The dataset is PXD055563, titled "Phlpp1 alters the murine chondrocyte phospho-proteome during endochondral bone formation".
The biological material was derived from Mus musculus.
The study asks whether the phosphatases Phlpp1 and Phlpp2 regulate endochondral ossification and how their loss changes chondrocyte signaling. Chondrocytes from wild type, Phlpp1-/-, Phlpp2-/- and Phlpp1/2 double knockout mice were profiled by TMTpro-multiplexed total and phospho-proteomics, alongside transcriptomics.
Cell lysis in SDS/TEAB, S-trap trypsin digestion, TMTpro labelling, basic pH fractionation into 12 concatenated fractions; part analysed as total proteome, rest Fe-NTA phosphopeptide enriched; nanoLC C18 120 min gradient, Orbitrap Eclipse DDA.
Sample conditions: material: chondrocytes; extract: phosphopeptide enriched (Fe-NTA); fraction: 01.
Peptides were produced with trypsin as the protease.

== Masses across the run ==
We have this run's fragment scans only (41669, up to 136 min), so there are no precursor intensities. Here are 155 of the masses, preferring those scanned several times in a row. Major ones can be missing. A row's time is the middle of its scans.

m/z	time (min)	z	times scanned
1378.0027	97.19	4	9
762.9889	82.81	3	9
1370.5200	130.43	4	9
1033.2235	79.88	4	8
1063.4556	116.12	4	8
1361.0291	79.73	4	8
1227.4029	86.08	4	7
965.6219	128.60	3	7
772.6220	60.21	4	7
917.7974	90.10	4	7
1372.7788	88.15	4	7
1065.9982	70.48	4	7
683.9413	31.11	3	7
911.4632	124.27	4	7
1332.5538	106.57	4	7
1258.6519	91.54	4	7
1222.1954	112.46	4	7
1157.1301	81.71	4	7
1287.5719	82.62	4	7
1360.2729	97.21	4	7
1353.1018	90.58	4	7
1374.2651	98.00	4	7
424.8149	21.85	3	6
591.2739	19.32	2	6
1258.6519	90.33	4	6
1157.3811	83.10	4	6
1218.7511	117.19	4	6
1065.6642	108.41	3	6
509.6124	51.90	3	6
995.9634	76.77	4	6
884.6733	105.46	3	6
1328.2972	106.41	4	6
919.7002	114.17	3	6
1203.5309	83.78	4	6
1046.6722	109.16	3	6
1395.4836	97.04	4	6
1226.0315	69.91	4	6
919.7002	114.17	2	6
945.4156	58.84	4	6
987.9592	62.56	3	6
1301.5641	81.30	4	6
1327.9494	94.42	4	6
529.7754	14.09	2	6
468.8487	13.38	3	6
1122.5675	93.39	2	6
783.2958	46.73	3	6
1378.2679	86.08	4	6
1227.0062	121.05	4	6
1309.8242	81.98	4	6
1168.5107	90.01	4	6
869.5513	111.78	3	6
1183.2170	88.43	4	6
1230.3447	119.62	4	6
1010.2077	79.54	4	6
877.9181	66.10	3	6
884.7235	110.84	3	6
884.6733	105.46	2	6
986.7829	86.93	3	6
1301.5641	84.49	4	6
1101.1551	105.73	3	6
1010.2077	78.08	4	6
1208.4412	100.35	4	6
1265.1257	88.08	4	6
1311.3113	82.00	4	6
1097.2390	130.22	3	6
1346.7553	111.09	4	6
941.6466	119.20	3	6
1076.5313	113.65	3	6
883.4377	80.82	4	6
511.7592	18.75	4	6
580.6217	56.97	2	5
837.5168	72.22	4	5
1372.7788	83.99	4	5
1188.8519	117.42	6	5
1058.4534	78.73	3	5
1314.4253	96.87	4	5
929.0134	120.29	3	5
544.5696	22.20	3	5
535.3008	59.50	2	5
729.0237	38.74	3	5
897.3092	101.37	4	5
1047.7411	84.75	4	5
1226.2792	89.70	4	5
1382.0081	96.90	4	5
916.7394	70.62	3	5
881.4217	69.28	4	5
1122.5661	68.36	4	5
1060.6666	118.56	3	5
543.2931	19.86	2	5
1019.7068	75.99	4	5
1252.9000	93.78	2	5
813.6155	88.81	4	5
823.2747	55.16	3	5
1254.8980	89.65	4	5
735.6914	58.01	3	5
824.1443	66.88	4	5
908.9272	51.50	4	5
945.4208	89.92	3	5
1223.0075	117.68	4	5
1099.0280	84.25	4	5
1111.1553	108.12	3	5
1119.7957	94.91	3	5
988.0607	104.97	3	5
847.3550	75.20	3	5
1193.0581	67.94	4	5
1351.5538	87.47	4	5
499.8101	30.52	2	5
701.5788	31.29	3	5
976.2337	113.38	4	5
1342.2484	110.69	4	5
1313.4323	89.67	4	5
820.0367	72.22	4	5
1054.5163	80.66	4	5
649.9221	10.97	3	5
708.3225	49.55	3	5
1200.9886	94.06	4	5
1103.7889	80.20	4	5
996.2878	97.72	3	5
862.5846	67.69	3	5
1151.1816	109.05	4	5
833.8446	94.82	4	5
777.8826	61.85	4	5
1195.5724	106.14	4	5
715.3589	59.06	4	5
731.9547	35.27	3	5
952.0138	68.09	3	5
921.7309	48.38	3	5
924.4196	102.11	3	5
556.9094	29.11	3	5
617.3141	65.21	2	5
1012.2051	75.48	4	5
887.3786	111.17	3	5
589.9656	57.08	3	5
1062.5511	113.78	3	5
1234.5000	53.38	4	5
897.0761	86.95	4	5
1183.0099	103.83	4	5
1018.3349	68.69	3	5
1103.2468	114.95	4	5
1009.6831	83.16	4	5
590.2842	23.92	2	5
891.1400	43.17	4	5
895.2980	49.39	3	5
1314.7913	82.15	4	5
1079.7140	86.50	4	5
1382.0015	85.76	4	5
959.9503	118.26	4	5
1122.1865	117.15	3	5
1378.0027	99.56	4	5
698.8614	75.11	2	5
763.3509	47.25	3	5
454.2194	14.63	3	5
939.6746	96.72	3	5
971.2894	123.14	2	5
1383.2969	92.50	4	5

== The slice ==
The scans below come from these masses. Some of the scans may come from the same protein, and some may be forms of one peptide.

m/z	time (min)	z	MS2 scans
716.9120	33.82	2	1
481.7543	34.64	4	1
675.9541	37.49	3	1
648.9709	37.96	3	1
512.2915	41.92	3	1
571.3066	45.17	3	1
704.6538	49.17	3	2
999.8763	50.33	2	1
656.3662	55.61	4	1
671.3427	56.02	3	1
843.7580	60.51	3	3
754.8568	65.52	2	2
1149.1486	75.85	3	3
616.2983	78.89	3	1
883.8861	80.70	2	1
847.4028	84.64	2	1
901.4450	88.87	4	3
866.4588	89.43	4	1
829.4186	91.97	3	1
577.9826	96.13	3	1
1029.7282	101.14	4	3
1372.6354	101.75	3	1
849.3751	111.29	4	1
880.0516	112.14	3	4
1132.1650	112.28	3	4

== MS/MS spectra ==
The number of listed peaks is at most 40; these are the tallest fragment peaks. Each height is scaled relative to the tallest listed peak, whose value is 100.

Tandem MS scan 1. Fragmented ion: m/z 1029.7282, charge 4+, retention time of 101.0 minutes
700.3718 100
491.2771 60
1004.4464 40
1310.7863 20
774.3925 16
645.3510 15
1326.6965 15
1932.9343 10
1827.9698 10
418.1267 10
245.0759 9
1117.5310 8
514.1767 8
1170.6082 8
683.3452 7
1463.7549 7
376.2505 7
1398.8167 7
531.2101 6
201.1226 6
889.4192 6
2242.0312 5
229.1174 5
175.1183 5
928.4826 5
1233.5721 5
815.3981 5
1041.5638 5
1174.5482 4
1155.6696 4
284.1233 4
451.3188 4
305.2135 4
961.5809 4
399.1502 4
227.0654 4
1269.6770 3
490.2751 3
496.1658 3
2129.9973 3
Match: (tmtpro)-ADPGEDDLGGTVDIVES(ph)EPENEHGVELLDPNNSIR
ID confidence: 65%
Other candidates: (tmtpro)-ADPGEDDLGGT(ph)VDIVESEPENEHGVELLDPNNSIR - 35%
Same sequence; the site is what is uncertain.
Source protein: Zinc finger X-chromosomal protein (Zfx, P17012)
Peak identities, assuming the first:
| m/z | ion |
|---|---|
| 175.12 | y1 |
| 201.12 | internal TV |
| 227.07 | internal ED-H2O |
| 229.12 | internal DL |
| 245.08 | internal ED |
| 284.12 | internal PGE |
| 305.21 | whole tag |
| 376.25 | b1 |
| 399.15 | internal DPGE |
| 491.28 | b2 |
| 514.18 | internal PGEDD |
| 645.35 | b4 |
| 683.35 | y6-NH3 |
| 700.37 | y6 |
| 774.39 | b5 |
| 815.40 | y7 |
| 889.42 | b6 |
| 928.48 | y8 |
| 1004.45 | b7 |
| 1041.56 | y9 |
| 1117.53 | b8 |
| 1170.61 | y10 |
| 1174.55 | b9 |
| 1269.68 | y11 |
| 1326.70 | y12 |
| 1463.75 | y13 |
| 1932.93 | y17 |

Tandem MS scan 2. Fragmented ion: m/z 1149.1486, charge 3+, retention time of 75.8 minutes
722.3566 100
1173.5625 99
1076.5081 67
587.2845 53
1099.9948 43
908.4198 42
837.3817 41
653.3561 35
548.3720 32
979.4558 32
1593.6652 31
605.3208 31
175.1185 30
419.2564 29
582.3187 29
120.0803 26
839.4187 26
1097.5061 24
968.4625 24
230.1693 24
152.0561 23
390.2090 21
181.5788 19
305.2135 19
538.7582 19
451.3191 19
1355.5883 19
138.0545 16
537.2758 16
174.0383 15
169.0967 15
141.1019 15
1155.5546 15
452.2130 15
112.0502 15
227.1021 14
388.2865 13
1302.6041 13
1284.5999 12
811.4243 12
Match: (tmtpro)-NYAGEEEEEGSGSS(ph)EGFEPPAADGQFSGAR
ID confidence: 35%
Other candidates: (tmtpro)-NYAGEEEEEGS(ph)GSSEGFEPPAADGQFSGAR - 30%; (tmtpro)-NYAGEEEEEGSGS(ph)SEGFEPPAADGQFSGAR - 30%
Same sequence; the site is what is uncertain.
Source protein: Y-box-binding protein 3 (Ybx3, Q9JKB3)
Peak identities, assuming the first:
| m/z | ion |
|---|---|
| 120.08 | imm. F |
| 141.10 | internal PA-CO |
| 169.10 | internal PA |
| 175.12 | y1 |
| 227.10 | internal EP |
| 305.21 | whole tag |
| 390.21 | y4 |
| 419.26 | b1 |
| 452.21 | internal PPAAD |
| 537.28 | y5 |
| 538.76 | y11 2+ |
| 582.32 | b2 |
| 587.28 | y12 2+ |
| 653.36 | b3 |
| 722.36 | y7 |
| 811.42 | a5 |
| 837.38 | y8 |
| 839.42 | b5 |
| 908.42 | y9 |
| 968.46 | b6 |
| 979.46 | y10 |
| 1076.51 | y11 |
| 1097.51 | b7 |
| 1155.55 | y12-H2O |
| 1173.56 | y12 |
| 1284.60 | y13-H2O |
| 1302.60 | y13 |
| 1355.59 | b9 |

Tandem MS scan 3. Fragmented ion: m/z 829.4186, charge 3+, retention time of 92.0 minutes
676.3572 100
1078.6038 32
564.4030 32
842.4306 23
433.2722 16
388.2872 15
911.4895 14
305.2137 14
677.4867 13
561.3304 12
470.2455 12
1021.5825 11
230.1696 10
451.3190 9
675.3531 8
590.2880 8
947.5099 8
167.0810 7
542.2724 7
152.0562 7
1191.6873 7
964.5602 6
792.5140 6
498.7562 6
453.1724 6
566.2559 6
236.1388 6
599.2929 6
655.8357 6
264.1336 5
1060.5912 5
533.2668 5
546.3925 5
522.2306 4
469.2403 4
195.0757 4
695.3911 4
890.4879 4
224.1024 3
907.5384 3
Match: (tmtpro)-QQDPS(ph)PGSNLGGGDDLK(tmtpro)L
ID confidence: 99%
Source protein: Core-binding factor subunit beta (Cbfb, Q08024)
Peak identities:
| m/z | ion |
|---|---|
| 305.21 | whole tag |
| 433.27 | b1 |
| 469.24 | internal PGSNL |
| 546.39 | y2-H2O |
| 561.33 | b2 |
| 564.40 | y2 |
| 676.36 | b3 |
| 677.49 | y3 |
| 792.51 | y4 |
| 842.43 | b5-H3PO4 |
| 907.54 | y5 |
| 964.56 | y6 |
| 1021.58 | y7 |
| 1060.59 | y8-H2O |
| 1078.60 | y8 |
| 1191.69 | y9 |

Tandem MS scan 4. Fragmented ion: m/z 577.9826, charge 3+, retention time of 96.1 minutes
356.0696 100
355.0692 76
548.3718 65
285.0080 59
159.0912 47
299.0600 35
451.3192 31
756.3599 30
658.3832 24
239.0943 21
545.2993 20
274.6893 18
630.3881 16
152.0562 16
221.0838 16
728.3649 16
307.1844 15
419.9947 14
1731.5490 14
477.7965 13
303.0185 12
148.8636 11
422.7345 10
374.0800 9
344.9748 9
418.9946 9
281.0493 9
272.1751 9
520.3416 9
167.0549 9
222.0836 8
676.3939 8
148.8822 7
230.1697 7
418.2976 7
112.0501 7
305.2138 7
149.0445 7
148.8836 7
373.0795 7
Match: (tmtpro)-GS(ph)NIWLEPK(tmtpro)
ID confidence: 99%
Source protein: Rab11 family-interacting protein 5 (Rab11fip5, Q6ZQ33)
Peak identities:
| m/z | ion |
|---|---|
| 159.09 | imm. W |
| 274.69 | y2 2+ |
| 305.21 | whole tag |
| 451.32 | y1 |
| 545.30 | b3-H3PO4 |
| 548.37 | y2 |
| 658.38 | b4-H3PO4 |
| 728.36 | a4 |
| 756.36 | b4 |

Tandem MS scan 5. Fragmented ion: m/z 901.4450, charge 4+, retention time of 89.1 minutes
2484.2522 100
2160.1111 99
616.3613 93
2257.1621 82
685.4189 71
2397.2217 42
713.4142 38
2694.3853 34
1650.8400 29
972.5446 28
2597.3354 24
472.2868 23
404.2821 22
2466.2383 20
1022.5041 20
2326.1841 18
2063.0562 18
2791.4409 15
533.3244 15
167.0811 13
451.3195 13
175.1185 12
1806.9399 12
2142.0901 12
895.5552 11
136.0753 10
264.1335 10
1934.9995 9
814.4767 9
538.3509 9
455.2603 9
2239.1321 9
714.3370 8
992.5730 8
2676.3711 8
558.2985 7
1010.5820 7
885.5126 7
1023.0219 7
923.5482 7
Match: (tmtpro)-VET(ph)PPLSAS(ph)PPQQRPPGPGTGDSAQTLPSLR
ID confidence: 98%
Source protein: TSC22 domain family protein 4 (Tsc22d4, Q9EQN3)
Peak identities:
| m/z | ion |
|---|---|
| 175.12 | y1 |
| 404.28 | b1 |
| 455.26 | y4-NH3 |
| 472.29 | y4 |
| 533.32 | b2 |
| 616.36 | b3-H3PO4 |
| 713.41 | b4-H3PO4 |
| 714.34 | b3 |
| 814.48 | y7 |
| 885.51 | y8 |
| 923.55 | b6-H3PO4 |
| 972.54 | y9 |
| 1010.58 | b7-H3PO4 |
| 1023.02 | y20-H2O 2+ |
| 1650.84 | y17 |
| 1806.94 | y18 |
| 1935.00 | y19 |
| 2063.06 | y20 |
| 2142.09 | y21-H2O |
| 2160.11 | y21 |
| 2257.16 | y22 |
| 2326.18 | y23-H3PO4 |
| 2397.22 | y24-H3PO4 |
| 2484.25 | y25-H3PO4 |
| 2597.34 | y26-H3PO4 |
| 2694.39 | y27-H3PO4 |
| 2791.44 | y28-H3PO4 |

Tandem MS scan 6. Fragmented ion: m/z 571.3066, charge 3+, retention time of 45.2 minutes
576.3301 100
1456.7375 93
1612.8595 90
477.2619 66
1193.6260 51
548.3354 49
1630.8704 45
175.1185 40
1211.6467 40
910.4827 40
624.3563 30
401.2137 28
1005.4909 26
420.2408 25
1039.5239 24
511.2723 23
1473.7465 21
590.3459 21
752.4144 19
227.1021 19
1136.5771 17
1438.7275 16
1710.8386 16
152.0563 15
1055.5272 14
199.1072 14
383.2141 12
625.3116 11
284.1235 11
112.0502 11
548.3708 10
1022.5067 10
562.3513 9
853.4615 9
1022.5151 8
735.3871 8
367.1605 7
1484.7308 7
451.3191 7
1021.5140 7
Match: (tmtpro)-DGVPEGTQLQAHR
ID confidence: 99%
Source protein: Y-box-binding protein 3 (Ybx3, Q9JKB3)
Peak identities:
| m/z | ion |
|---|---|
| 175.12 | y1 |
| 199.11 | internal PE-CO |
| 227.10 | internal PE |
| 284.12 | internal PEG |
| 383.21 | y3 |
| 420.24 | b1 |
| 477.26 | b2 |
| 511.27 | y4 |
| 548.34 | a3 |
| 576.33 | b3 |
| 624.36 | y5 |
| 735.39 | y6-NH3 |
| 752.41 | y6 |
| 853.46 | y7 |
| 910.48 | y8 |
| 1021.51 | y9-H2O |
| 1022.51 | y9-NH3 |
| 1022.52 | y9-H2O 13C |
| 1039.52 | y9 |
| 1136.58 | y10 |

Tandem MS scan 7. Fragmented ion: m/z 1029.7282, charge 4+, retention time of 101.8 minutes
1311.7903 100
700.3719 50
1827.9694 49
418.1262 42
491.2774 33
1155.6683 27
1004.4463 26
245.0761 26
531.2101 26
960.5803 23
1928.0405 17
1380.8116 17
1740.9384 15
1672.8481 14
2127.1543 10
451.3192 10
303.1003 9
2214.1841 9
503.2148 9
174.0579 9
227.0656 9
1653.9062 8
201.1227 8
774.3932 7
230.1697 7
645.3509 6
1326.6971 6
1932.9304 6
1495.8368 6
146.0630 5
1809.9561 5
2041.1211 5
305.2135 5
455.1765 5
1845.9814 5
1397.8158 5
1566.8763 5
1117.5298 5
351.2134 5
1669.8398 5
Match: (tmtpro)-ADPGEDDLGGTVDIVES(ph)EPENEHGVELLDPNNSIR
ID confidence: 35%
Other candidates: (tmtpro)-ADPGEDDLGGT(ph)VDIVESEPENEHGVELLDPNNSIR - 20%; something unlisted - 45%
Same sequence; the site is what is uncertain.
Source protein: Zinc finger X-chromosomal protein (Zfx, P17012), if the peptide is right
Peak identities, assuming the first:
| m/z | ion |
|---|---|
| 305.21 | whole tag |
| 491.28 | b2 |
| 645.35 | b4 |
| 700.37 | y6 |
| 774.39 | b5 |
| 1004.45 | b7 |
| 1117.53 | b8 |
| 1326.70 | y12 |
| 1932.93 | y17 |

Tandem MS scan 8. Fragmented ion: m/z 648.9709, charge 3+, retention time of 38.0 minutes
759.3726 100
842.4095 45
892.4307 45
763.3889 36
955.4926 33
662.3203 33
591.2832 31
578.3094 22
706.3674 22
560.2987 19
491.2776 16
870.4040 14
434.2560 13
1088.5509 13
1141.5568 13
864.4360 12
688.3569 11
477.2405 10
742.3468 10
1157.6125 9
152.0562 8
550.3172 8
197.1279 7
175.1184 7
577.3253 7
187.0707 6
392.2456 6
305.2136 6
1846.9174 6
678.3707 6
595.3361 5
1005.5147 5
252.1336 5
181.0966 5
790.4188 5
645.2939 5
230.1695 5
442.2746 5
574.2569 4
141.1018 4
Match: (tmtpro)-EGSQGELT(ph)PANSQSR
ID confidence: 99%
Source protein: COP9 signalosome complex subunit 1 (Gps1, Q99LD4)
Peak identities:
| m/z | ion |
|---|---|
| 175.12 | y1 |
| 187.07 | internal GE |
| 305.21 | whole tag |
| 434.26 | b1 |
| 477.24 | y4 |
| 491.28 | b2 |
| 550.32 | a3 |
| 560.30 | b3-H2O |
| 574.26 | y5-NH3 |
| 578.31 | b3 |
| 591.28 | y5 |
| 645.29 | y6-NH3 |
| 662.32 | y6 |
| 678.37 | a4 |
| 688.36 | b4-H2O |
| 706.37 | b4 |
| 742.35 | y7-NH3 |
| 759.37 | y7 |
| 763.39 | b5 |
| 842.41 | y8-H3PO4 |
| 864.44 | a6 |
| 892.43 | b6 |
| 955.49 | y9-H3PO4 |
| 1005.51 | b7 |
| 1088.55 | b8-H3PO4 |
| 1141.56 | y11-H3PO4 |

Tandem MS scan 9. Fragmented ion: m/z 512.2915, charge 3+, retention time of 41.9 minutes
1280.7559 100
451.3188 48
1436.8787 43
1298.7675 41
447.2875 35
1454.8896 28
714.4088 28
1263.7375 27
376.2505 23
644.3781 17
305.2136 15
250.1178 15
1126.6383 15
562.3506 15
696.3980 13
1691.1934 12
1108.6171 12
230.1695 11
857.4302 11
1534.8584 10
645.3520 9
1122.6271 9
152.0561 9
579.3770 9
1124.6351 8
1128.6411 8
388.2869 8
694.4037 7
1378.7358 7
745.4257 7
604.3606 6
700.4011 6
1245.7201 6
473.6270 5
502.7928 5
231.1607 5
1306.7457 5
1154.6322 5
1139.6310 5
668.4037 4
Match: (tmtpro)-RNST(ph)QLK(tmtpro)
ID confidence: 50%
Other candidates: (tmtpro)-RNS(ph)TQLK(tmtpro) - 30%; (tmtpro)-RNST(ph)LQK(tmtpro) - 10%
Source protein: Pericentriolar material 1 protein (Pcm1, Q9R0L6), if the peptide is right
Peak identities, assuming the first:
| m/z | ion |
|---|---|
| 231.16 | b1 2+ |
| 305.21 | whole tag |
| 451.32 | y1 |
| 644.38 | b3-H2O |
| 645.35 | b3-NH3 |
| 745.43 | b4-H3PO4 |
| 1534.86 | p |

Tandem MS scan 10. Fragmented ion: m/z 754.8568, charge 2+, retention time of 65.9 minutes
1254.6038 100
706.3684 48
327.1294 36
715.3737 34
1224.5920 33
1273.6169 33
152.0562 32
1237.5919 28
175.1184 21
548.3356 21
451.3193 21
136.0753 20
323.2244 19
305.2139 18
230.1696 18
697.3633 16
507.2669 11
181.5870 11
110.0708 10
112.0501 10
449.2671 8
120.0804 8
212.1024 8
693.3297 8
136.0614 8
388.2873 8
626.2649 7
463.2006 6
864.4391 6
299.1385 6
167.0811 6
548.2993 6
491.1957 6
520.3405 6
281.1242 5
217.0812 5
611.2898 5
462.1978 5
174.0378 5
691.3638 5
Match: (tmtpro)-SSS(ph)GLGEFNAR
ID confidence: 35%
Other candidates: (tmtpro)-S(ph)SSGLGEFNAR - 30%; (tmtpro)-SS(ph)SGLGEFNAR - 20%
Same sequence; the site is what is uncertain.
Source protein: Rab11 family-interacting protein 4 (Rab11fip4, Q8BQP8)
Peak identities, assuming the first:
| m/z | ion |
|---|---|
| 120.08 | imm. F |
| 175.12 | y1 |
| 305.21 | whole tag |
| 507.27 | y4 |
| 548.30 | b3-H3PO4 |
| 693.33 | y6 |

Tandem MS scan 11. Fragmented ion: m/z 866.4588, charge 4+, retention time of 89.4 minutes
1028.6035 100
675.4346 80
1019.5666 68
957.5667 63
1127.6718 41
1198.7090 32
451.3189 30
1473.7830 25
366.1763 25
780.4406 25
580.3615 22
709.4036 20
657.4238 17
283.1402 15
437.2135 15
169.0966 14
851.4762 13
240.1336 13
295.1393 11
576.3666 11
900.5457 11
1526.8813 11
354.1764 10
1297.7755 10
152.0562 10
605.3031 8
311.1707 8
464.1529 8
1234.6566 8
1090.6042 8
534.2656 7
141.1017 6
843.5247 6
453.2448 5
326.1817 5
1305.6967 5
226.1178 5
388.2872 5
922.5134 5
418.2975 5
Match: (tmtpro)-LASVPAGGAVAVSAAPGS(ph)AAPAAGSAPAAAEEK(tmtpro)
ID confidence: 90%
Other candidates: (tmtpro)-LASVPAGGAVAVS(ph)AAPGSAAPAAGSAPAAAEEK(tmtpro) - 10%
Same sequence; the site is what is uncertain.
Source protein: Large ribosomal subunit protein P2 (Rplp2, P99027)
Peak identities, assuming the first:
| m/z | ion |
|---|---|
| 141.10 | internal PA-CO |
| 169.10 | internal PA |
| 226.12 | internal PAG |
| 240.13 | internal AAP |
| 283.14 | internal PAGG |
| 311.17 | internal AAPA |
| 354.18 | internal PAGGA |
| 418.30 | b1 |
| 451.32 | y1 |
| 453.24 | y6-NH3 2+ |
| 464.15 | internal PGS(ph)AA |
| 576.37 | b3 |
| 580.36 | y2 |
| 657.42 | b4-H2O |
| 675.43 | b4 |
| 709.40 | y3 |
| 780.44 | y4 |
| 843.52 | b6 |
| 851.48 | y5 |
| 900.55 | b7 |
| 922.51 | y6 |
| 957.57 | b8 |
| 1019.57 | y7 |
| 1028.60 | b9 |
| 1090.60 | y8 |
| 1127.67 | b10 |
| 1198.71 | b11 |
| 1234.66 | y10 |
| 1297.78 | b12 |
| 1305.70 | y11 |
| 1473.78 | y13 |
| 1526.88 | b15 |

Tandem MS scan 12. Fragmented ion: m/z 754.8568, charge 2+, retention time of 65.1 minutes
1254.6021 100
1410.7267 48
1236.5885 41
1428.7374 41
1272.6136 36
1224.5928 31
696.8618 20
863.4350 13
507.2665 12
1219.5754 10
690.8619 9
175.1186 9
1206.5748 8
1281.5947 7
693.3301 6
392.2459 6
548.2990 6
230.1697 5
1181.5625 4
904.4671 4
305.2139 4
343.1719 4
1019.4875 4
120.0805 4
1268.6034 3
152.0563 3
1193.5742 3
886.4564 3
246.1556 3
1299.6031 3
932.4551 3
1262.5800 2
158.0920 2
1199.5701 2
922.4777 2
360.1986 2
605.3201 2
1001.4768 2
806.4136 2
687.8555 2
Match: (tmtpro)-SSS(ph)GLGEFNAR
ID confidence: 80%
Other candidates: (tmtpro)-SS(ph)SGLGEFNAR - 15%
Same sequence; the site is what is uncertain.
Source protein: Rab11 family-interacting protein 4 (Rab11fip4, Q8BQP8)
Peak identities, assuming the first:
| m/z | ion |
|---|---|
| 120.08 | imm. F |
| 158.09 | y1-NH3 |
| 175.12 | y1 |
| 246.16 | y2 |
| 305.21 | whole tag |
| 343.17 | y3-NH3 |
| 360.20 | y3 |
| 392.25 | b1 |
| 507.27 | y4 |
| 548.30 | b3-H3PO4 |
| 605.32 | b4-H3PO4 |
| 693.33 | y6 |
| 806.41 | y7 |
| 863.44 | y8 |
| 904.47 | b7-H3PO4 |
| 932.46 | y9-H3PO4 |
| 1019.49 | y10-H3PO4 |

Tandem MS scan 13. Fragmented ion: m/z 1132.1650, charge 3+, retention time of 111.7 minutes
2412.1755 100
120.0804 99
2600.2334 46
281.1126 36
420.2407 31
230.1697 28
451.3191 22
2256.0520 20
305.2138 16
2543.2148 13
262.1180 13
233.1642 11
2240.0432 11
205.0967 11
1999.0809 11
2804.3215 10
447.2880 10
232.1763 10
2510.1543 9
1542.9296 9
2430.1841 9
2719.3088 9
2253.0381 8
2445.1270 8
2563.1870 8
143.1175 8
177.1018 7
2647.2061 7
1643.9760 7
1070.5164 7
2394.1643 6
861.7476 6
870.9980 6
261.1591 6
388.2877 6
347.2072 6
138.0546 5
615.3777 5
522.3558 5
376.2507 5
Match: (tmtpro)-DEK(tmtpro)K(tmtpro)EES(ph)EES(ph)DDDMGFGLFD
ID confidence: 90%
Source protein: Large ribosomal subunit protein P2 (Rplp2, P99027)
Peak identities:
| m/z | ion |
|---|---|
| 120.08 | imm. F |
| 262.12 | internal GFG |
| 281.11 | y2 |
| 305.21 | whole tag |
| 420.24 | b1 |
| 871.00 | b7-H3PO4 2+ |
| 1542.93 | b5 |
| 1999.08 | b9-H3PO4 |

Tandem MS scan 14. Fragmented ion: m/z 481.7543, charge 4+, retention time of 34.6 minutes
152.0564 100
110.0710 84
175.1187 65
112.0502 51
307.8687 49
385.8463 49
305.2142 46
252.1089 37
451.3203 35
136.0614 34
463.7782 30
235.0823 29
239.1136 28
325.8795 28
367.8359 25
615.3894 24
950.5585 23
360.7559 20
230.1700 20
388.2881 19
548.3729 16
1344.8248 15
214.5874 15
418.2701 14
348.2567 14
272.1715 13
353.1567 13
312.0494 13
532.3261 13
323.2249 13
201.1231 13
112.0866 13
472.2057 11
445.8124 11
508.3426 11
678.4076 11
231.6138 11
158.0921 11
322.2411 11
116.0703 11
Match: NHTHQQDIDDLK(tmtpro)R
ID confidence: 99%
Source protein: Protein max (Max, P28574)
Peak identities:
| m/z | ion |
|---|---|
| 110.07 | imm. H |
| 112.09 | imm. R-NH3 |
| 158.09 | y1-NH3 |
| 175.12 | y1 |
| 235.08 | b2-NH3 |
| 252.11 | b2 |
| 305.21 | whole tag |
| 353.16 | b3 |
| 360.76 | y3 2+ |
| 418.27 | y4 2+ |
| 472.21 | b4-H2O |
| 532.33 | y6 2+ |
| 950.56 | y5 |

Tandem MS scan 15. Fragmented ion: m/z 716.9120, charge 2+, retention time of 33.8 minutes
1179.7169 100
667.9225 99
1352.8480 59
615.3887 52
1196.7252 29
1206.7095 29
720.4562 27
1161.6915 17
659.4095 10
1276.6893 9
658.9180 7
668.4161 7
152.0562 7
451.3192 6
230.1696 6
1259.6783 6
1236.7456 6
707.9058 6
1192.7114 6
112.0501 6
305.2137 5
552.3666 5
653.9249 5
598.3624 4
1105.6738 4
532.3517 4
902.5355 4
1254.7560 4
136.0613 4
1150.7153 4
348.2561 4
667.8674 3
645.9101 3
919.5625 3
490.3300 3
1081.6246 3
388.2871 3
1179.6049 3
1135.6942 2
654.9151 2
Match: (tmtpro)-ART(ph)PATK(tmtpro)
ID confidence: 99%
Source protein: Eukaryotic translation initiation factor 4 gamma 1 (Eif4g1, Q6NZJ6)
Peak identities:
| m/z | ion |
|---|---|
| 305.21 | whole tag |
| 348.26 | a1 |
| 451.32 | y1 |
| 532.35 | b2 |
| 552.37 | y2 |
| 615.39 | b3-H3PO4 |
| 667.92 | p-H3PO4 2+ |
| 707.91 | p-H2O 2+ |
| 720.46 | y4 |

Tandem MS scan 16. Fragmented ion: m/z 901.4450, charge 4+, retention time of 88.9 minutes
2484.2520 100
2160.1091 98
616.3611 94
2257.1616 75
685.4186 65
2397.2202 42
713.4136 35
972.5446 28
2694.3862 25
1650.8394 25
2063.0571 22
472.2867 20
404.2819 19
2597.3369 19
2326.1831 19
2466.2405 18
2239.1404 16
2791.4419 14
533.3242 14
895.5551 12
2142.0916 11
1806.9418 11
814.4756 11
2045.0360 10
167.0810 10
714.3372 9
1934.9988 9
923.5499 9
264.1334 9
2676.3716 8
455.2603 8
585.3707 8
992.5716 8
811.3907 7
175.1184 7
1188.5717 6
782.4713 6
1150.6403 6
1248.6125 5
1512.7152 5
Same precursor as scan 5 and at about the same time. The peaks in common include scan 5's y7, y9, y17, y18, y19, y20, y21 and y22.
Match: (tmtpro)-VET(ph)PPLSAS(ph)PPQQRPPGPGTGDSAQTLPSLR
ID confidence: 95%
Other candidates: (tmtpro)-VET(ph)PPLS(ph)ASPPQQRPPGPGTGDSAQTLPSLR - 5%
Same sequence; the site is what is uncertain.
Source protein: TSC22 domain family protein 4 (Tsc22d4, Q9EQN3)
Peak identities, assuming the first:
| m/z | ion |
|---|---|
| 175.12 | y1 |
| 404.28 | b1 |
| 455.26 | y4-NH3 |
| 472.29 | y4 |
| 533.32 | b2 |
| 585.37 | y5 |
| 616.36 | b3-H3PO4 |
| 713.41 | b4-H3PO4 |
| 714.34 | b3 |
| 811.39 | b4 |
| 814.48 | y7 |
| 923.55 | b6-H3PO4 |
| 972.54 | y9 |
| 1248.61 | b9-H3PO4 |
| 1650.84 | y17 |
| 1806.94 | y18 |
| 1935.00 | y19 |
| 2045.04 | y20-H2O |
| 2063.06 | y20 |
| 2142.09 | y21-H2O |
| 2160.11 | y21 |
| 2239.14 | y22-H2O |
| 2257.16 | y22 |
| 2326.18 | y23-H3PO4 |
| 2397.22 | y24-H3PO4 |
| 2484.25 | y25-H3PO4 |
| 2597.34 | y26-H3PO4 |
| 2694.39 | y27-H3PO4 |
| 2791.44 | y28-H3PO4 |

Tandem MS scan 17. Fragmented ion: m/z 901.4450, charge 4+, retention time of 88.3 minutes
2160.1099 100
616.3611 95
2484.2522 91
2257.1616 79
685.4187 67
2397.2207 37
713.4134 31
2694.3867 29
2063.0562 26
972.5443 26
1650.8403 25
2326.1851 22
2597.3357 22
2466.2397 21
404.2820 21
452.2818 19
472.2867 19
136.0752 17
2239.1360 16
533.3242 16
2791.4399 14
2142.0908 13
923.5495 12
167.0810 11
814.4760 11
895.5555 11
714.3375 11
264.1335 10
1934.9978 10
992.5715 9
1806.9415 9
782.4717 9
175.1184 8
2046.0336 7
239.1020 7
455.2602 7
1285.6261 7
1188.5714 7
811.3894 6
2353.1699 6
The same precursor as scan 5. Recurring here: scan 5's y7, y9, y17, y18, y19, y20, y21 and y22.
Match: (tmtpro)-VET(ph)PPLSAS(ph)PPQQRPPGPGTGDSAQTLPSLR
ID confidence: 95%
Other candidates: (tmtpro)-VET(ph)PPLS(ph)ASPPQQRPPGPGTGDSAQTLPSLR - 5%
Same sequence; the site is what is uncertain.
Source protein: TSC22 domain family protein 4 (Tsc22d4, Q9EQN3)
Peak identities, assuming the first:
| m/z | ion |
|---|---|
| 175.12 | y1 |
| 404.28 | b1 |
| 455.26 | y4-NH3 |
| 472.29 | y4 |
| 533.32 | b2 |
| 616.36 | b3-H3PO4 |
| 713.41 | b4-H3PO4 |
| 714.34 | b3 |
| 811.39 | b4 |
| 814.48 | y7 |
| 923.55 | b6-H3PO4 |
| 972.54 | y9 |
| 1285.63 | y13-NH3 |
| 1650.84 | y17 |
| 1806.94 | y18 |
| 1935.00 | y19 |
| 2046.03 | y20-NH3 |
| 2063.06 | y20 |
| 2142.09 | y21-H2O |
| 2160.11 | y21 |
| 2239.14 | y22-H2O |
| 2257.16 | y22 |
| 2326.19 | y23-H3PO4 |
| 2397.22 | y24-H3PO4 |
| 2484.25 | y25-H3PO4 |
| 2597.34 | y26-H3PO4 |
| 2694.39 | y27-H3PO4 |
| 2791.44 | y28-H3PO4 |

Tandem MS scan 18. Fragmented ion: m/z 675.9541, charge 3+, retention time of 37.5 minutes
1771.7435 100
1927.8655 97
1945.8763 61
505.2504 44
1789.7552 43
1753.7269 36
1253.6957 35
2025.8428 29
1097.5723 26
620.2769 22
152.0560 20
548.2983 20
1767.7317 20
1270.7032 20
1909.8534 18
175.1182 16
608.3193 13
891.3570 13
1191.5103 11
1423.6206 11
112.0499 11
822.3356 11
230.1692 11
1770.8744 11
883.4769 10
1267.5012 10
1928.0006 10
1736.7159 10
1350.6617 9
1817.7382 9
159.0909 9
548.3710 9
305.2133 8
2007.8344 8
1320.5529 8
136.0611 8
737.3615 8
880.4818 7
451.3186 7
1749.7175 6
Match: (tmtpro)-SSEEGSRS(ph)SDDSWGR
ID confidence: 70%
Other candidates: (tmtpro)-SSEEGS(ph)RSSDDSWGR - 20%; (tmtpro)-SSEEGSRSS(ph)DDSWGR - 5%
Same sequence; the site is what is uncertain.
Source protein: Rab11 family-interacting protein 5 (Rab11fip5, Q6ZQ33)
Peak identities, assuming the first:
| m/z | ion |
|---|---|
| 159.09 | imm. W |
| 175.12 | y1 |
| 305.21 | whole tag |
| 505.25 | y4 |
| 608.32 | b3 |
| 620.28 | y5 |
| 737.36 | b4 |
| 822.34 | y7 |
| 891.36 | y8-H3PO4 |
| 1191.51 | y11-H3PO4 |
| 1320.55 | y12-H3PO4 |
| 1423.62 | b11-H3PO4 |
| 2025.84 | p |

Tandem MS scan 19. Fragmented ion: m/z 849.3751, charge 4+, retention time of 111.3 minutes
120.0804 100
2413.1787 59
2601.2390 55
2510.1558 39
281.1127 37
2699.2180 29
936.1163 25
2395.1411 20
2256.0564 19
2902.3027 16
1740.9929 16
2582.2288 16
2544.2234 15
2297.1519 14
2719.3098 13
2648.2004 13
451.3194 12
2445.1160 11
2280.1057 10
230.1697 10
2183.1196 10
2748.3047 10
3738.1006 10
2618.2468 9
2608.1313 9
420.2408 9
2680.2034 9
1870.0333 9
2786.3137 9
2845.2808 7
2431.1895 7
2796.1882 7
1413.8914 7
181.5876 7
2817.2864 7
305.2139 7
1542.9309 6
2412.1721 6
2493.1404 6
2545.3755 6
The same neutral mass as scan 13, at another charge and at about the same time. The peaks in common include scan 13's b1, b5 and y2.
Match: (tmtpro)-DEK(tmtpro)K(tmtpro)EES(ph)EES(ph)DDDMGFGLFD
ID confidence: 90%
Source protein: Large ribosomal subunit protein P2 (Rplp2, P99027)
Peak identities:
| m/z | ion |
|---|---|
| 120.08 | imm. F |
| 281.11 | y2 |
| 305.21 | whole tag |
| 420.24 | b1 |
| 1413.89 | b4 |
| 1542.93 | b5 |
| 1740.99 | b7-H3PO4 |
| 1870.03 | b8-H3PO4 |
| 2699.22 | b15-H3PO4 |

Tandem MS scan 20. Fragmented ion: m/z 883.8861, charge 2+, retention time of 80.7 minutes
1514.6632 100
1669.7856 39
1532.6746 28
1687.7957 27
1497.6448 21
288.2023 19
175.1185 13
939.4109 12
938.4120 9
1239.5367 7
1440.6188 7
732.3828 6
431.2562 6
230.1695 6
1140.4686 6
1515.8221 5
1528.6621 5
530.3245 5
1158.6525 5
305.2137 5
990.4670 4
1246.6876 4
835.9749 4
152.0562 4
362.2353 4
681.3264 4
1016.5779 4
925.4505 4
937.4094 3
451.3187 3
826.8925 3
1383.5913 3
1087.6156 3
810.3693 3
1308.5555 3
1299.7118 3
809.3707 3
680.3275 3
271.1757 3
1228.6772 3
Match: (tmtpro)-GS(ph)VSDEEMMELR
ID confidence: 95%
Source protein: Plastin-2 (Lcp1, Q61233)
Peak identities:
| m/z | ion |
|---|---|
| 175.12 | y1 |
| 271.18 | y2-NH3 |
| 288.20 | y2 |
| 305.21 | whole tag |
| 362.24 | b1 |
| 431.26 | b2-H3PO4 |
| 530.32 | b3-H3PO4 |
| 732.38 | b5-H3PO4 |
| 937.41 | y7 |
| 990.47 | b7-H3PO4 |

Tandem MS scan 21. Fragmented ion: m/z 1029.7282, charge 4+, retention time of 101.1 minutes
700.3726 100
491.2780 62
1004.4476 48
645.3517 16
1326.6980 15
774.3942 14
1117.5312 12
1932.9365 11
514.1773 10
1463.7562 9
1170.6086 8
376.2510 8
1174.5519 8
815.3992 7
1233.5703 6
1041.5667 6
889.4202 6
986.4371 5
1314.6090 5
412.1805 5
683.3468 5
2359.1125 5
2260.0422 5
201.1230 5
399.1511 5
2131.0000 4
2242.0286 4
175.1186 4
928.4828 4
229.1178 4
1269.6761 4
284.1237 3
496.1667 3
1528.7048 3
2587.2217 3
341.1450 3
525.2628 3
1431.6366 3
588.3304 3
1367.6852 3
Match: (tmtpro)-ADPGEDDLGGTVDIVES(ph)EPENEHGVELLDPNNSIR
ID confidence: 70%
Other candidates: (tmtpro)-ADPGEDDLGGT(ph)VDIVESEPENEHGVELLDPNNSIR - 25%
Same sequence; the site is what is uncertain.
Source protein: Zinc finger X-chromosomal protein (Zfx, P17012)
Peak identities, assuming the first:
| m/z | ion |
|---|---|
| 175.12 | y1 |
| 201.12 | internal TV |
| 229.12 | internal DL |
| 284.12 | internal PGE |
| 341.15 | internal PEN |
| 376.25 | b1 |
| 399.15 | internal DPGE |
| 491.28 | b2 |
| 514.18 | internal PGEDD |
| 588.33 | b3 |
| 645.35 | b4 |
| 683.35 | y6-NH3 |
| 700.37 | y6 |
| 774.39 | b5 |
| 815.40 | y7 |
| 889.42 | b6 |
| 928.48 | y8 |
| 986.44 | b7-H2O |
| 1004.45 | b7 |
| 1041.57 | y9 |
| 1117.53 | b8 |
| 1170.61 | y10 |
| 1174.55 | b9 |
| 1269.68 | y11 |
| 1314.61 | b11-H2O |
| 1326.70 | y12 |
| 1463.76 | y13 |
| 1528.70 | b13-H2O |
| 1932.94 | y17 |
| 2131.00 | y19-H3PO4 |
| 2260.04 | y20-H3PO4 |
| 2359.11 | y21-H3PO4 |
| 2587.22 | y23-H3PO4 |

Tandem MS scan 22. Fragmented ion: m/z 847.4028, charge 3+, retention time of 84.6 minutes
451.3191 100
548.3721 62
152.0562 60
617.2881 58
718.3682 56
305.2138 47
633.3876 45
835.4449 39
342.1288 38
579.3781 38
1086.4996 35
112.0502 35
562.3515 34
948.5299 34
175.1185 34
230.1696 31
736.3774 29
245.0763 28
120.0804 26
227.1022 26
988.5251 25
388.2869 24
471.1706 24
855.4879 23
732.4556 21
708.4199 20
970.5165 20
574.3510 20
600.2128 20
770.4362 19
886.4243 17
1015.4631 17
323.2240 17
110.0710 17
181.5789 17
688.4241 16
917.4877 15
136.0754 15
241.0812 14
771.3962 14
Match: (tmtpro)-SS(ph)LVDEAPEDEEFEQK(tmtpro)
ID confidence: 85%
Other candidates: (tmtpro)-S(ph)SLVDEAPEDEEFEQK(tmtpro) - 15%
Same sequence; the site is what is uncertain.
Source protein: Pericentriolar material 1 protein (Pcm1, Q9R0L6)
Peak identities, assuming the first:
| m/z | ion |
|---|---|
| 120.08 | imm. F |
| 305.21 | whole tag |
| 342.13 | internal PED |
| 451.32 | y1 |
| 471.17 | internal PEDE |
| 562.35 | y2-NH3 |
| 574.35 | b3-H3PO4 |
| 579.38 | y2 |
| 600.21 | internal PEDEE |
| 708.42 | y3 |
| 771.40 | b4 |
| 855.49 | y4 |
| 886.42 | b5 |
| 917.49 | b6-H3PO4 |
| 988.53 | b7-H3PO4 |
| 1015.46 | b6 |
| 1086.50 | b7 |

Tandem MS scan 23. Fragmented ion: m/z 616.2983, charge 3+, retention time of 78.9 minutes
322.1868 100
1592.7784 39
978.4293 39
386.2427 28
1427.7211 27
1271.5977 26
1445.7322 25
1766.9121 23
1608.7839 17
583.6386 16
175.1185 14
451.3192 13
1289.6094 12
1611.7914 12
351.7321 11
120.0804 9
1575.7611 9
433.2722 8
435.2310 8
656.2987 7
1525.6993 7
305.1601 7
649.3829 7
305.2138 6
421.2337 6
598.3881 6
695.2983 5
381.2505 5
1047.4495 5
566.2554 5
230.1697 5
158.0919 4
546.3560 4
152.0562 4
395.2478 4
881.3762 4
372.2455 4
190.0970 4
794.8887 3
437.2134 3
Match: (tmtpro)-QLRS(ph)PWEEDFR
ID confidence: 99%
Source protein: RNA-binding protein 12B-B (Rbm12b2, Q66JV4) (or a close relative)
Peak identities:
| m/z | ion |
|---|---|
| 120.08 | imm. F |
| 158.09 | y1-NH3 |
| 175.12 | y1 |
| 305.16 | y2-NH3 |
| 305.21 | whole tag |
| 322.19 | y2 |
| 351.73 | b3 2+ |
| 386.24 | b4-H3PO4 2+ |
| 433.27 | b1 |
| 435.23 | b4 2+ |
| 437.21 | y3 |
| 546.36 | b2 |
| 566.26 | y4 |
| 583.64 | p-H3PO4 3+ |
| 695.30 | y5 |
| 881.38 | y6 |
| 978.43 | y7 |
| 1047.45 | y8-H3PO4 |
| 1427.72 | b9-H3PO4 |
| 1525.70 | b9 |

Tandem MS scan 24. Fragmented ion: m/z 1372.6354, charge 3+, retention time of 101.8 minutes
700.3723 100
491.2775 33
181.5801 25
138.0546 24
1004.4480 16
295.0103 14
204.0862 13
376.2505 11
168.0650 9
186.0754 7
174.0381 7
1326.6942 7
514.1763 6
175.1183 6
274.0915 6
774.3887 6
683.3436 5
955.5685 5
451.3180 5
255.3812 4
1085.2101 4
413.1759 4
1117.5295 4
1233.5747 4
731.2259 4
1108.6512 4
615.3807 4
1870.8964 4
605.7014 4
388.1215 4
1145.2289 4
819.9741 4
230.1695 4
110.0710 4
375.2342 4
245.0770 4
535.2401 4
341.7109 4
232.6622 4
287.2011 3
Match: (tmtpro)-ADPGEDDLGGTVDIVES(ph)EPENEHGVELLDPNNSIR
ID confidence: 55%
Other candidates: (tmtpro)-ADPGEDDLGGT(ph)VDIVESEPENEHGVELLDPNNSIR - 35%
Same sequence; the site is what is uncertain.
Source protein: Zinc finger X-chromosomal protein (Zfx, P17012)
Peak identities, assuming the first:
| m/z | ion |
|---|---|
| 110.07 | imm. H |
| 175.12 | y1 |
| 245.08 | internal ED |
| 375.23 | y3 |
| 376.25 | b1 |
| 413.18 | internal PNNS |
| 491.28 | b2 |
| 514.18 | internal PGEDD |
| 683.34 | y6-NH3 |
| 700.37 | y6 |
| 774.39 | b5 |
| 1004.45 | b7 |
| 1117.53 | b8 |
| 1326.69 | y12 |

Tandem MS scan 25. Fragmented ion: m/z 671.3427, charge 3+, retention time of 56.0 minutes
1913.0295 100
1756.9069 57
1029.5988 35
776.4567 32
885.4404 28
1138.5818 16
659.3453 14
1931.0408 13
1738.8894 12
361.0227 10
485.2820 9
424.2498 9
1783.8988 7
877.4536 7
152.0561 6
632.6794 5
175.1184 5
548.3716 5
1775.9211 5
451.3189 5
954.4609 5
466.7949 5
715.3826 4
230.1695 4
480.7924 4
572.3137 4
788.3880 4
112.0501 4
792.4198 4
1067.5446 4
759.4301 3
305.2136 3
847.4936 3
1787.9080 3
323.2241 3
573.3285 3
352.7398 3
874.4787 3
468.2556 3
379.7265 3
Match: (tmtpro)-RVT(ph)N(deam)AISPESSPGVGR
ID confidence: 85%
Other candidates: something unlisted - 15%
Source protein: Pericentriolar material 1 protein (Pcm1, Q9R0L6)
Peak identities:
| m/z | ion |
|---|---|
| 175.12 | y1 |
| 305.21 | whole tag |
| 379.73 | b4-H3PO4 2+ |
| 468.26 | y5-NH3 |
| 485.28 | y5 |
| 572.31 | y6 |
| 659.35 | y7 |
| 715.38 | b11-H3PO4 2+ |
| 788.39 | y8 |
| 792.42 | b13-H3PO4 2+ |
| 885.44 | y9 |
| 954.46 | y10-H2O |
| 1029.60 | b7-H3PO4 |
| 1067.54 | y11-H2O |
| 1138.58 | y12-H2O |

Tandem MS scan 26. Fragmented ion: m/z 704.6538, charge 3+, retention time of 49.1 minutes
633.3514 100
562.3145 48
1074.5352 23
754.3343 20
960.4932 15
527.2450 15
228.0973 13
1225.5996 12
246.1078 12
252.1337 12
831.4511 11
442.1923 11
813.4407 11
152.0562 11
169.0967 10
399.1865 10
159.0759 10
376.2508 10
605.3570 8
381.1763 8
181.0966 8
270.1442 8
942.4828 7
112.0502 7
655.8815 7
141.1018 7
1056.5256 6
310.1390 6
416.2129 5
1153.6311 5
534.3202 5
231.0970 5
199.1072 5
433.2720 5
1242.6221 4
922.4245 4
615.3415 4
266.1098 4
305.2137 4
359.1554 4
Match: (tmtpro)-AGEAPTENPAPATEQSS(ph)A
ID confidence: 50%
Other candidates: (tmtpro)-AGEAPTENPAPATEQS(ph)SA - 35%; (tmtpro)-AGEAPTENPAPAT(ph)EQSSA - 10%
Same sequence; the site is what is uncertain.
Source protein: Y-box-binding protein 3 (Ybx3, Q9JKB3)
Peak identities, assuming the first:
| m/z | ion |
|---|---|
| 141.10 | internal AP-CO |
| 159.08 | y2-H3PO4 |
| 169.10 | internal AP |
| 181.10 | internal PT-H2O |
| 199.11 | internal PT |
| 231.10 | internal TE |
| 246.11 | y3-H3PO4 |
| 252.13 | internal APT-H2O |
| 270.14 | internal APT |
| 305.21 | whole tag |
| 359.16 | internal TEQ |
| 376.25 | b1 |
| 399.19 | internal EAPT |
| 433.27 | b2 |
| 442.19 | internal PTEN |
| 527.25 | internal PATEQ |
| 534.32 | a3 |
| 562.31 | b3 |
| 605.36 | a4 |
| 615.34 | b4-H2O |
| 633.35 | b4 |
| 813.44 | b6-H2O |
| 831.45 | b6 |
| 942.48 | b7-H2O |
| 960.49 | b7 |
| 1056.53 | b8-H2O |
| 1074.54 | b8 |
| 1225.60 | b10-NH3 |
| 1242.62 | b10 |

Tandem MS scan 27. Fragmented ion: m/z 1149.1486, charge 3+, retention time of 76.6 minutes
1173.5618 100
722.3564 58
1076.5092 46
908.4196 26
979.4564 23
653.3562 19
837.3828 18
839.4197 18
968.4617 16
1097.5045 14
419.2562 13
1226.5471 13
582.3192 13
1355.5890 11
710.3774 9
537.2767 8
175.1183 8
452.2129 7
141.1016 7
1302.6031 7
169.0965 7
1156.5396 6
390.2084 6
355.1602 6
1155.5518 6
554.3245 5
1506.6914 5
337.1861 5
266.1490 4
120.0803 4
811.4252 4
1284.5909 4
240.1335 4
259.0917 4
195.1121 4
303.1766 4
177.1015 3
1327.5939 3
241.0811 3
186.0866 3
Match: (tmtpro)-NYAGEEEEEGS(ph)GSSEGFEPPAADGQFSGAR
ID confidence: 35%
Other candidates: (tmtpro)-NYAGEEEEEGSGS(ph)SEGFEPPAADGQFSGAR - 30%; (tmtpro)-NYAGEEEEEGSGSS(ph)EGFEPPAADGQFSGAR - 30%
Same sequence; the site is what is uncertain.
Source protein: Y-box-binding protein 3 (Ybx3, Q9JKB3)
Peak identities, assuming the first:
| m/z | ion |
|---|---|
| 120.08 | imm. F |
| 141.10 | internal PA-CO |
| 169.10 | internal PA |
| 175.12 | y1 |
| 186.09 | internal GQ |
| 195.11 | internal PP |
| 240.13 | internal PAA |
| 241.08 | internal EE-H2O |
| 259.09 | internal EE |
| 266.15 | internal PPA |
| 303.18 | y3 |
| 337.19 | internal PPAA |
| 355.16 | internal PAAD |
| 390.21 | y4 |
| 419.26 | b1 |
| 452.21 | internal PPAAD |
| 537.28 | y5 |
| 554.32 | a2 |
| 582.32 | b2 |
| 653.36 | b3 |
| 710.38 | b4 |
| 722.36 | y7 |
| 811.43 | a5 |
| 837.38 | y8 |
| 839.42 | b5 |
| 908.42 | y9 |
| 968.46 | b6 |
| 979.46 | y10 |
| 1076.51 | y11 |
| 1097.50 | b7 |
| 1155.55 | y12-H2O |
| 1156.54 | y12-NH3 |
| 1173.56 | y12 |
| 1226.55 | b8 |
| 1284.59 | y13-H2O |
| 1302.60 | y13 |
| 1327.59 | a9 |
| 1355.59 | b9 |
| 1506.69 | y15 |

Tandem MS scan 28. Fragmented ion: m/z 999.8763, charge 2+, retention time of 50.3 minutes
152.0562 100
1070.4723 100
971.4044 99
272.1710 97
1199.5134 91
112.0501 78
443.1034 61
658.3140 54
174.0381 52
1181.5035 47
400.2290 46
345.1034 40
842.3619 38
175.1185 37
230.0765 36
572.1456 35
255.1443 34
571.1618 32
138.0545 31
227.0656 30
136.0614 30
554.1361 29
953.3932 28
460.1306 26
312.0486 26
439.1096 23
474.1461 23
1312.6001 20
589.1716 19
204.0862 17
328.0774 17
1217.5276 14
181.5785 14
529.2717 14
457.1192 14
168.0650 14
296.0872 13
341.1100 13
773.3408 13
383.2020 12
Match: (ac)-SDNDDIEVES(ph)DEEQPR
ID confidence: 99%
Source protein: Protein max (Max, P28574)
Peak identities:
| m/z | ion |
|---|---|
| 175.12 | y1 |
| 227.07 | b2-H2O |
| 230.08 | internal DN |
| 255.14 | y2-NH3 |
| 272.17 | y2 |
| 341.11 | b3-H2O |
| 345.10 | internal DND |
| 383.20 | y3-NH3 |
| 400.23 | y3 |
| 457.12 | b4-NH3 |
| 460.13 | internal DNDD |
| 474.15 | b4 |
| 529.27 | y4 |
| 571.16 | b5-H2O |
| 572.15 | b5-NH3 |
| 589.17 | b5 |
| 658.31 | y5 |
| 773.34 | y6 |
| 842.36 | y7-H3PO4 |
| 971.40 | y8-H3PO4 |
| 1070.47 | y9-H3PO4 |
| 1199.51 | y10-H3PO4 |
| 1312.60 | y11-H3PO4 |

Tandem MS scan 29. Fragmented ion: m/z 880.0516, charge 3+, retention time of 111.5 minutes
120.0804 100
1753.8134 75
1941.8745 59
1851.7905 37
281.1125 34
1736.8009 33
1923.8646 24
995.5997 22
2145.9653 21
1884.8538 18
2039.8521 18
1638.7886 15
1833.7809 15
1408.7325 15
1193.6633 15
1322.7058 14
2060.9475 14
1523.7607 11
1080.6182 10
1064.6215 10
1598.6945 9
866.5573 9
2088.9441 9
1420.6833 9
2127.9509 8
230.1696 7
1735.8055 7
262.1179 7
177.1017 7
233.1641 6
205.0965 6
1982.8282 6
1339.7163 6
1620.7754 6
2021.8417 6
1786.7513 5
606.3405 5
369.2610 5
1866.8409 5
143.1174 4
Match: (tmtpro)-K(tmtpro)EES(ph)EESDDDMGFGLFD
ID confidence: 85%
Other candidates: (tmtpro)-K(tmtpro)EESEES(ph)DDDMGFGLFD - 5%
Same sequence; the site is what is uncertain.
Source protein: Large ribosomal subunit protein P2 (Rplp2, P99027)
Peak identities, assuming the first:
| m/z | ion |
|---|---|
| 120.08 | imm. F |
| 262.12 | internal GFG |
| 281.11 | y2 |
| 369.26 | b1 2+ |
| 866.56 | b2 |
| 995.60 | b3 |
| 1064.62 | b4-H3PO4 |
| 1193.66 | b5-H3PO4 |
| 1322.71 | b6-H3PO4 |
| 1420.68 | b6 |

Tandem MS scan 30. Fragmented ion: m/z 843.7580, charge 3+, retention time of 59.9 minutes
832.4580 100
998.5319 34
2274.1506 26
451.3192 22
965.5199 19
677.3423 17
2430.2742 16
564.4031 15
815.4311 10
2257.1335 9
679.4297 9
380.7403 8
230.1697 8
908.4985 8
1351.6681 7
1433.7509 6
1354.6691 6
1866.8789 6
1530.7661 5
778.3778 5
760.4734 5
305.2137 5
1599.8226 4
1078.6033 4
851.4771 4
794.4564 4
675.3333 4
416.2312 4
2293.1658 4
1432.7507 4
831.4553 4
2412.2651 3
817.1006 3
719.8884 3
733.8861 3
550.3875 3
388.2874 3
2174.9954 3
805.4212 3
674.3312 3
Match: (tmtpro)-RQQDPS(ph)PGSNLGGGDDLK(tmtpro)
ID confidence: 98%
Source protein: Core-binding factor subunit beta (Cbfb, Q08024)
Peak identities:
| m/z | ion |
|---|---|
| 305.21 | whole tag |
| 451.32 | y1 |
| 564.40 | y2 |
| 677.34 | b10-H3PO4 2+ |
| 679.43 | y3 |
| 733.89 | b11-H3PO4 2+ |
| 794.46 | y4 |
| 815.43 | b4-NH3 |
| 832.46 | b4 |
| 851.48 | y5 |
| 908.50 | y6 |
| 965.52 | y7 |
| 998.53 | b6-H3PO4 |
| 1078.60 | y8 |
| 1433.75 | y12 |
| 1599.82 | y14-H3PO4 |

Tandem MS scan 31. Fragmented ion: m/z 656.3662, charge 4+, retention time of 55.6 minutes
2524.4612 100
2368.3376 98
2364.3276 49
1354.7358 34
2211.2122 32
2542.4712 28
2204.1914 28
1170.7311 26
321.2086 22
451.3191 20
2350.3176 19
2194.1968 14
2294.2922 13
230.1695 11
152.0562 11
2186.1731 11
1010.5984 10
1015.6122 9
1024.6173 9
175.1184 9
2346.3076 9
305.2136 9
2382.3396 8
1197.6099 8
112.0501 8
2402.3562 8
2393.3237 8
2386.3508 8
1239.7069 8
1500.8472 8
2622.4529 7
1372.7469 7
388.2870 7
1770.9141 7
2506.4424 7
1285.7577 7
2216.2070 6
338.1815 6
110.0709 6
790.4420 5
Match: (tmtpro)-S(ph)RPLNAVSQDGK(tmtpro)ETK(tmtpro)
ID confidence: 85%
Other candidates: something unlisted - 15%
Source protein: Y-box-binding protein 3 (Ybx3, Q9JKB3)
Peak identities:
| m/z | ion |
|---|---|
| 305.21 | whole tag |
| 451.32 | y1 |
| 1024.62 | b7-H3PO4 |
| 1170.73 | y5 |
| 1239.71 | b9-H3PO4 |
| 1285.76 | y6 |
| 1354.74 | b10-H3PO4 |
| 1500.85 | y8 |
| 2622.45 | p |

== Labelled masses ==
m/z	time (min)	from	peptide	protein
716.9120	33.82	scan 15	(tmtpro)-ART(ph)PATK(tmtpro)	Eif4g1
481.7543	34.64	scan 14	NHTHQQDIDDLK(tmtpro)R	Max
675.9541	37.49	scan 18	(tmtpro)-SSEEGSRS(ph)SDDSWGR (site uncertain)	Rab11fip5
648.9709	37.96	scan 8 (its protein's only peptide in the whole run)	(tmtpro)-EGSQGELT(ph)PANSQSR	Gps1 (rests on one peptide)
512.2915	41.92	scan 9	(tmtpro)-RNST(ph)QLK(tmtpro) (only a guess)	Pcm1, if the peptide is right
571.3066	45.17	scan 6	(tmtpro)-DGVPEGTQLQAHR	Ybx3
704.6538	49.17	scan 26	(tmtpro)-AGEAPTENPAPATEQSS(ph)A (site uncertain)	Ybx3
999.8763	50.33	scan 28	(ac)-SDNDDIEVES(ph)DEEQPR	Max
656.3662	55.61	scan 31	(tmtpro)-S(ph)RPLNAVSQDGK(tmtpro)ETK(tmtpro)	Ybx3
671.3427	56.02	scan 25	(tmtpro)-RVT(ph)N(deam)AISPESSPGVGR	Pcm1
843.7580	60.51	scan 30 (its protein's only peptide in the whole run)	(tmtpro)-RQQDPS(ph)PGSNLGGGDDLK(tmtpro)	Cbfb (rests on one peptide)
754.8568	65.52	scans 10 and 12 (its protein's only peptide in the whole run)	(tmtpro)-SSS(ph)GLGEFNAR (site uncertain)	Rab11fip4 (rests on one peptide)
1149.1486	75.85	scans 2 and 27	(tmtpro)-NYAGEEEEEGS(ph)GSSEGFEPPAADGQFSGAR (site uncertain)	Ybx3
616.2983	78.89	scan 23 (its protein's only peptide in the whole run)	(tmtpro)-QLRS(ph)PWEEDFR	Rbm12b2 (or a close relative) (rests on one peptide)
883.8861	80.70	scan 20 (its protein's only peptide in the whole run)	(tmtpro)-GS(ph)VSDEEMMELR	Lcp1 (rests on one peptide)
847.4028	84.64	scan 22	(tmtpro)-SS(ph)LVDEAPEDEEFEQK(tmtpro) (site uncertain)	Pcm1
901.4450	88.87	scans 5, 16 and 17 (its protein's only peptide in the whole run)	(tmtpro)-VET(ph)PPLSAS(ph)PPQQRPPGPGTGDSAQTLPSLR	Tsc22d4 (rests on one peptide)
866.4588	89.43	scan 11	(tmtpro)-LASVPAGGAVAVSAAPGS(ph)AAPAAGSAPAAAEEK(tmtpro) (site uncertain)	Rplp2
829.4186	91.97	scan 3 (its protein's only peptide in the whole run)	(tmtpro)-QQDPS(ph)PGSNLGGGDDLK(tmtpro)L	Cbfb (rests on one peptide)
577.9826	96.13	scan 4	(tmtpro)-GS(ph)NIWLEPK(tmtpro)	Rab11fip5
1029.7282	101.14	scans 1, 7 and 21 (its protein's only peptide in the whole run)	(tmtpro)-ADPGEDDLGGTVDIVES(ph)EPENEHGVELLDPNNSIR (site uncertain)	Zfx (rests on one peptide)
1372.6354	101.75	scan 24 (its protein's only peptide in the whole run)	(tmtpro)-ADPGEDDLGGTVDIVES(ph)EPENEHGVELLDPNNSIR (site uncertain)	Zfx (rests on one peptide)
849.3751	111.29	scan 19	(tmtpro)-DEK(tmtpro)K(tmtpro)EES(ph)EES(ph)DDDMGFGLFD	Rplp2
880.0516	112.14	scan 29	(tmtpro)-K(tmtpro)EES(ph)EESDDDMGFGLFD (site uncertain)	Rplp2
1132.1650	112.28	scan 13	(tmtpro)-DEK(tmtpro)K(tmtpro)EES(ph)EES(ph)DDDMGFGLFD	Rplp2

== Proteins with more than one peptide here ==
- Scans 2, 6, 26, 27 and 31: 4 peptides of Y-box-binding protein 3 (Ybx3, Q9JKB3). These scans cover residues 183-212, 261-273 and 328-360 of its 361 residues.
- Scans 3 and 30: 2 peptides of Core-binding factor subunit beta (Cbfb, Q08024). These scans cover residues 168-186 of its 187 residues.
- Scans 4 and 18: 2 peptides of Rab11 family-interacting protein 5 (Rab11fip5, Q6ZQ33). These scans cover residues 410-424 and 727-735 of its 1353 residues.
- Scans 11, 13, 19 and 29: 3 peptides of Large ribosomal subunit protein P2 (Rplp2, P99027). These scans cover residues 62-94 and 96-115 of its 115 residues.
- Scans 14 and 28: 2 peptides of Protein max (Max, P28574). These scans cover residues 2-17 and 78-90 of its 160 residues.
- Scans 22 and 25: 2 peptides of Pericentriolar material 1 protein (Pcm1, Q9R0L6). These scans cover residues 59-74 and 644-659 of its 2025 residues. Scan 9 may belong here too.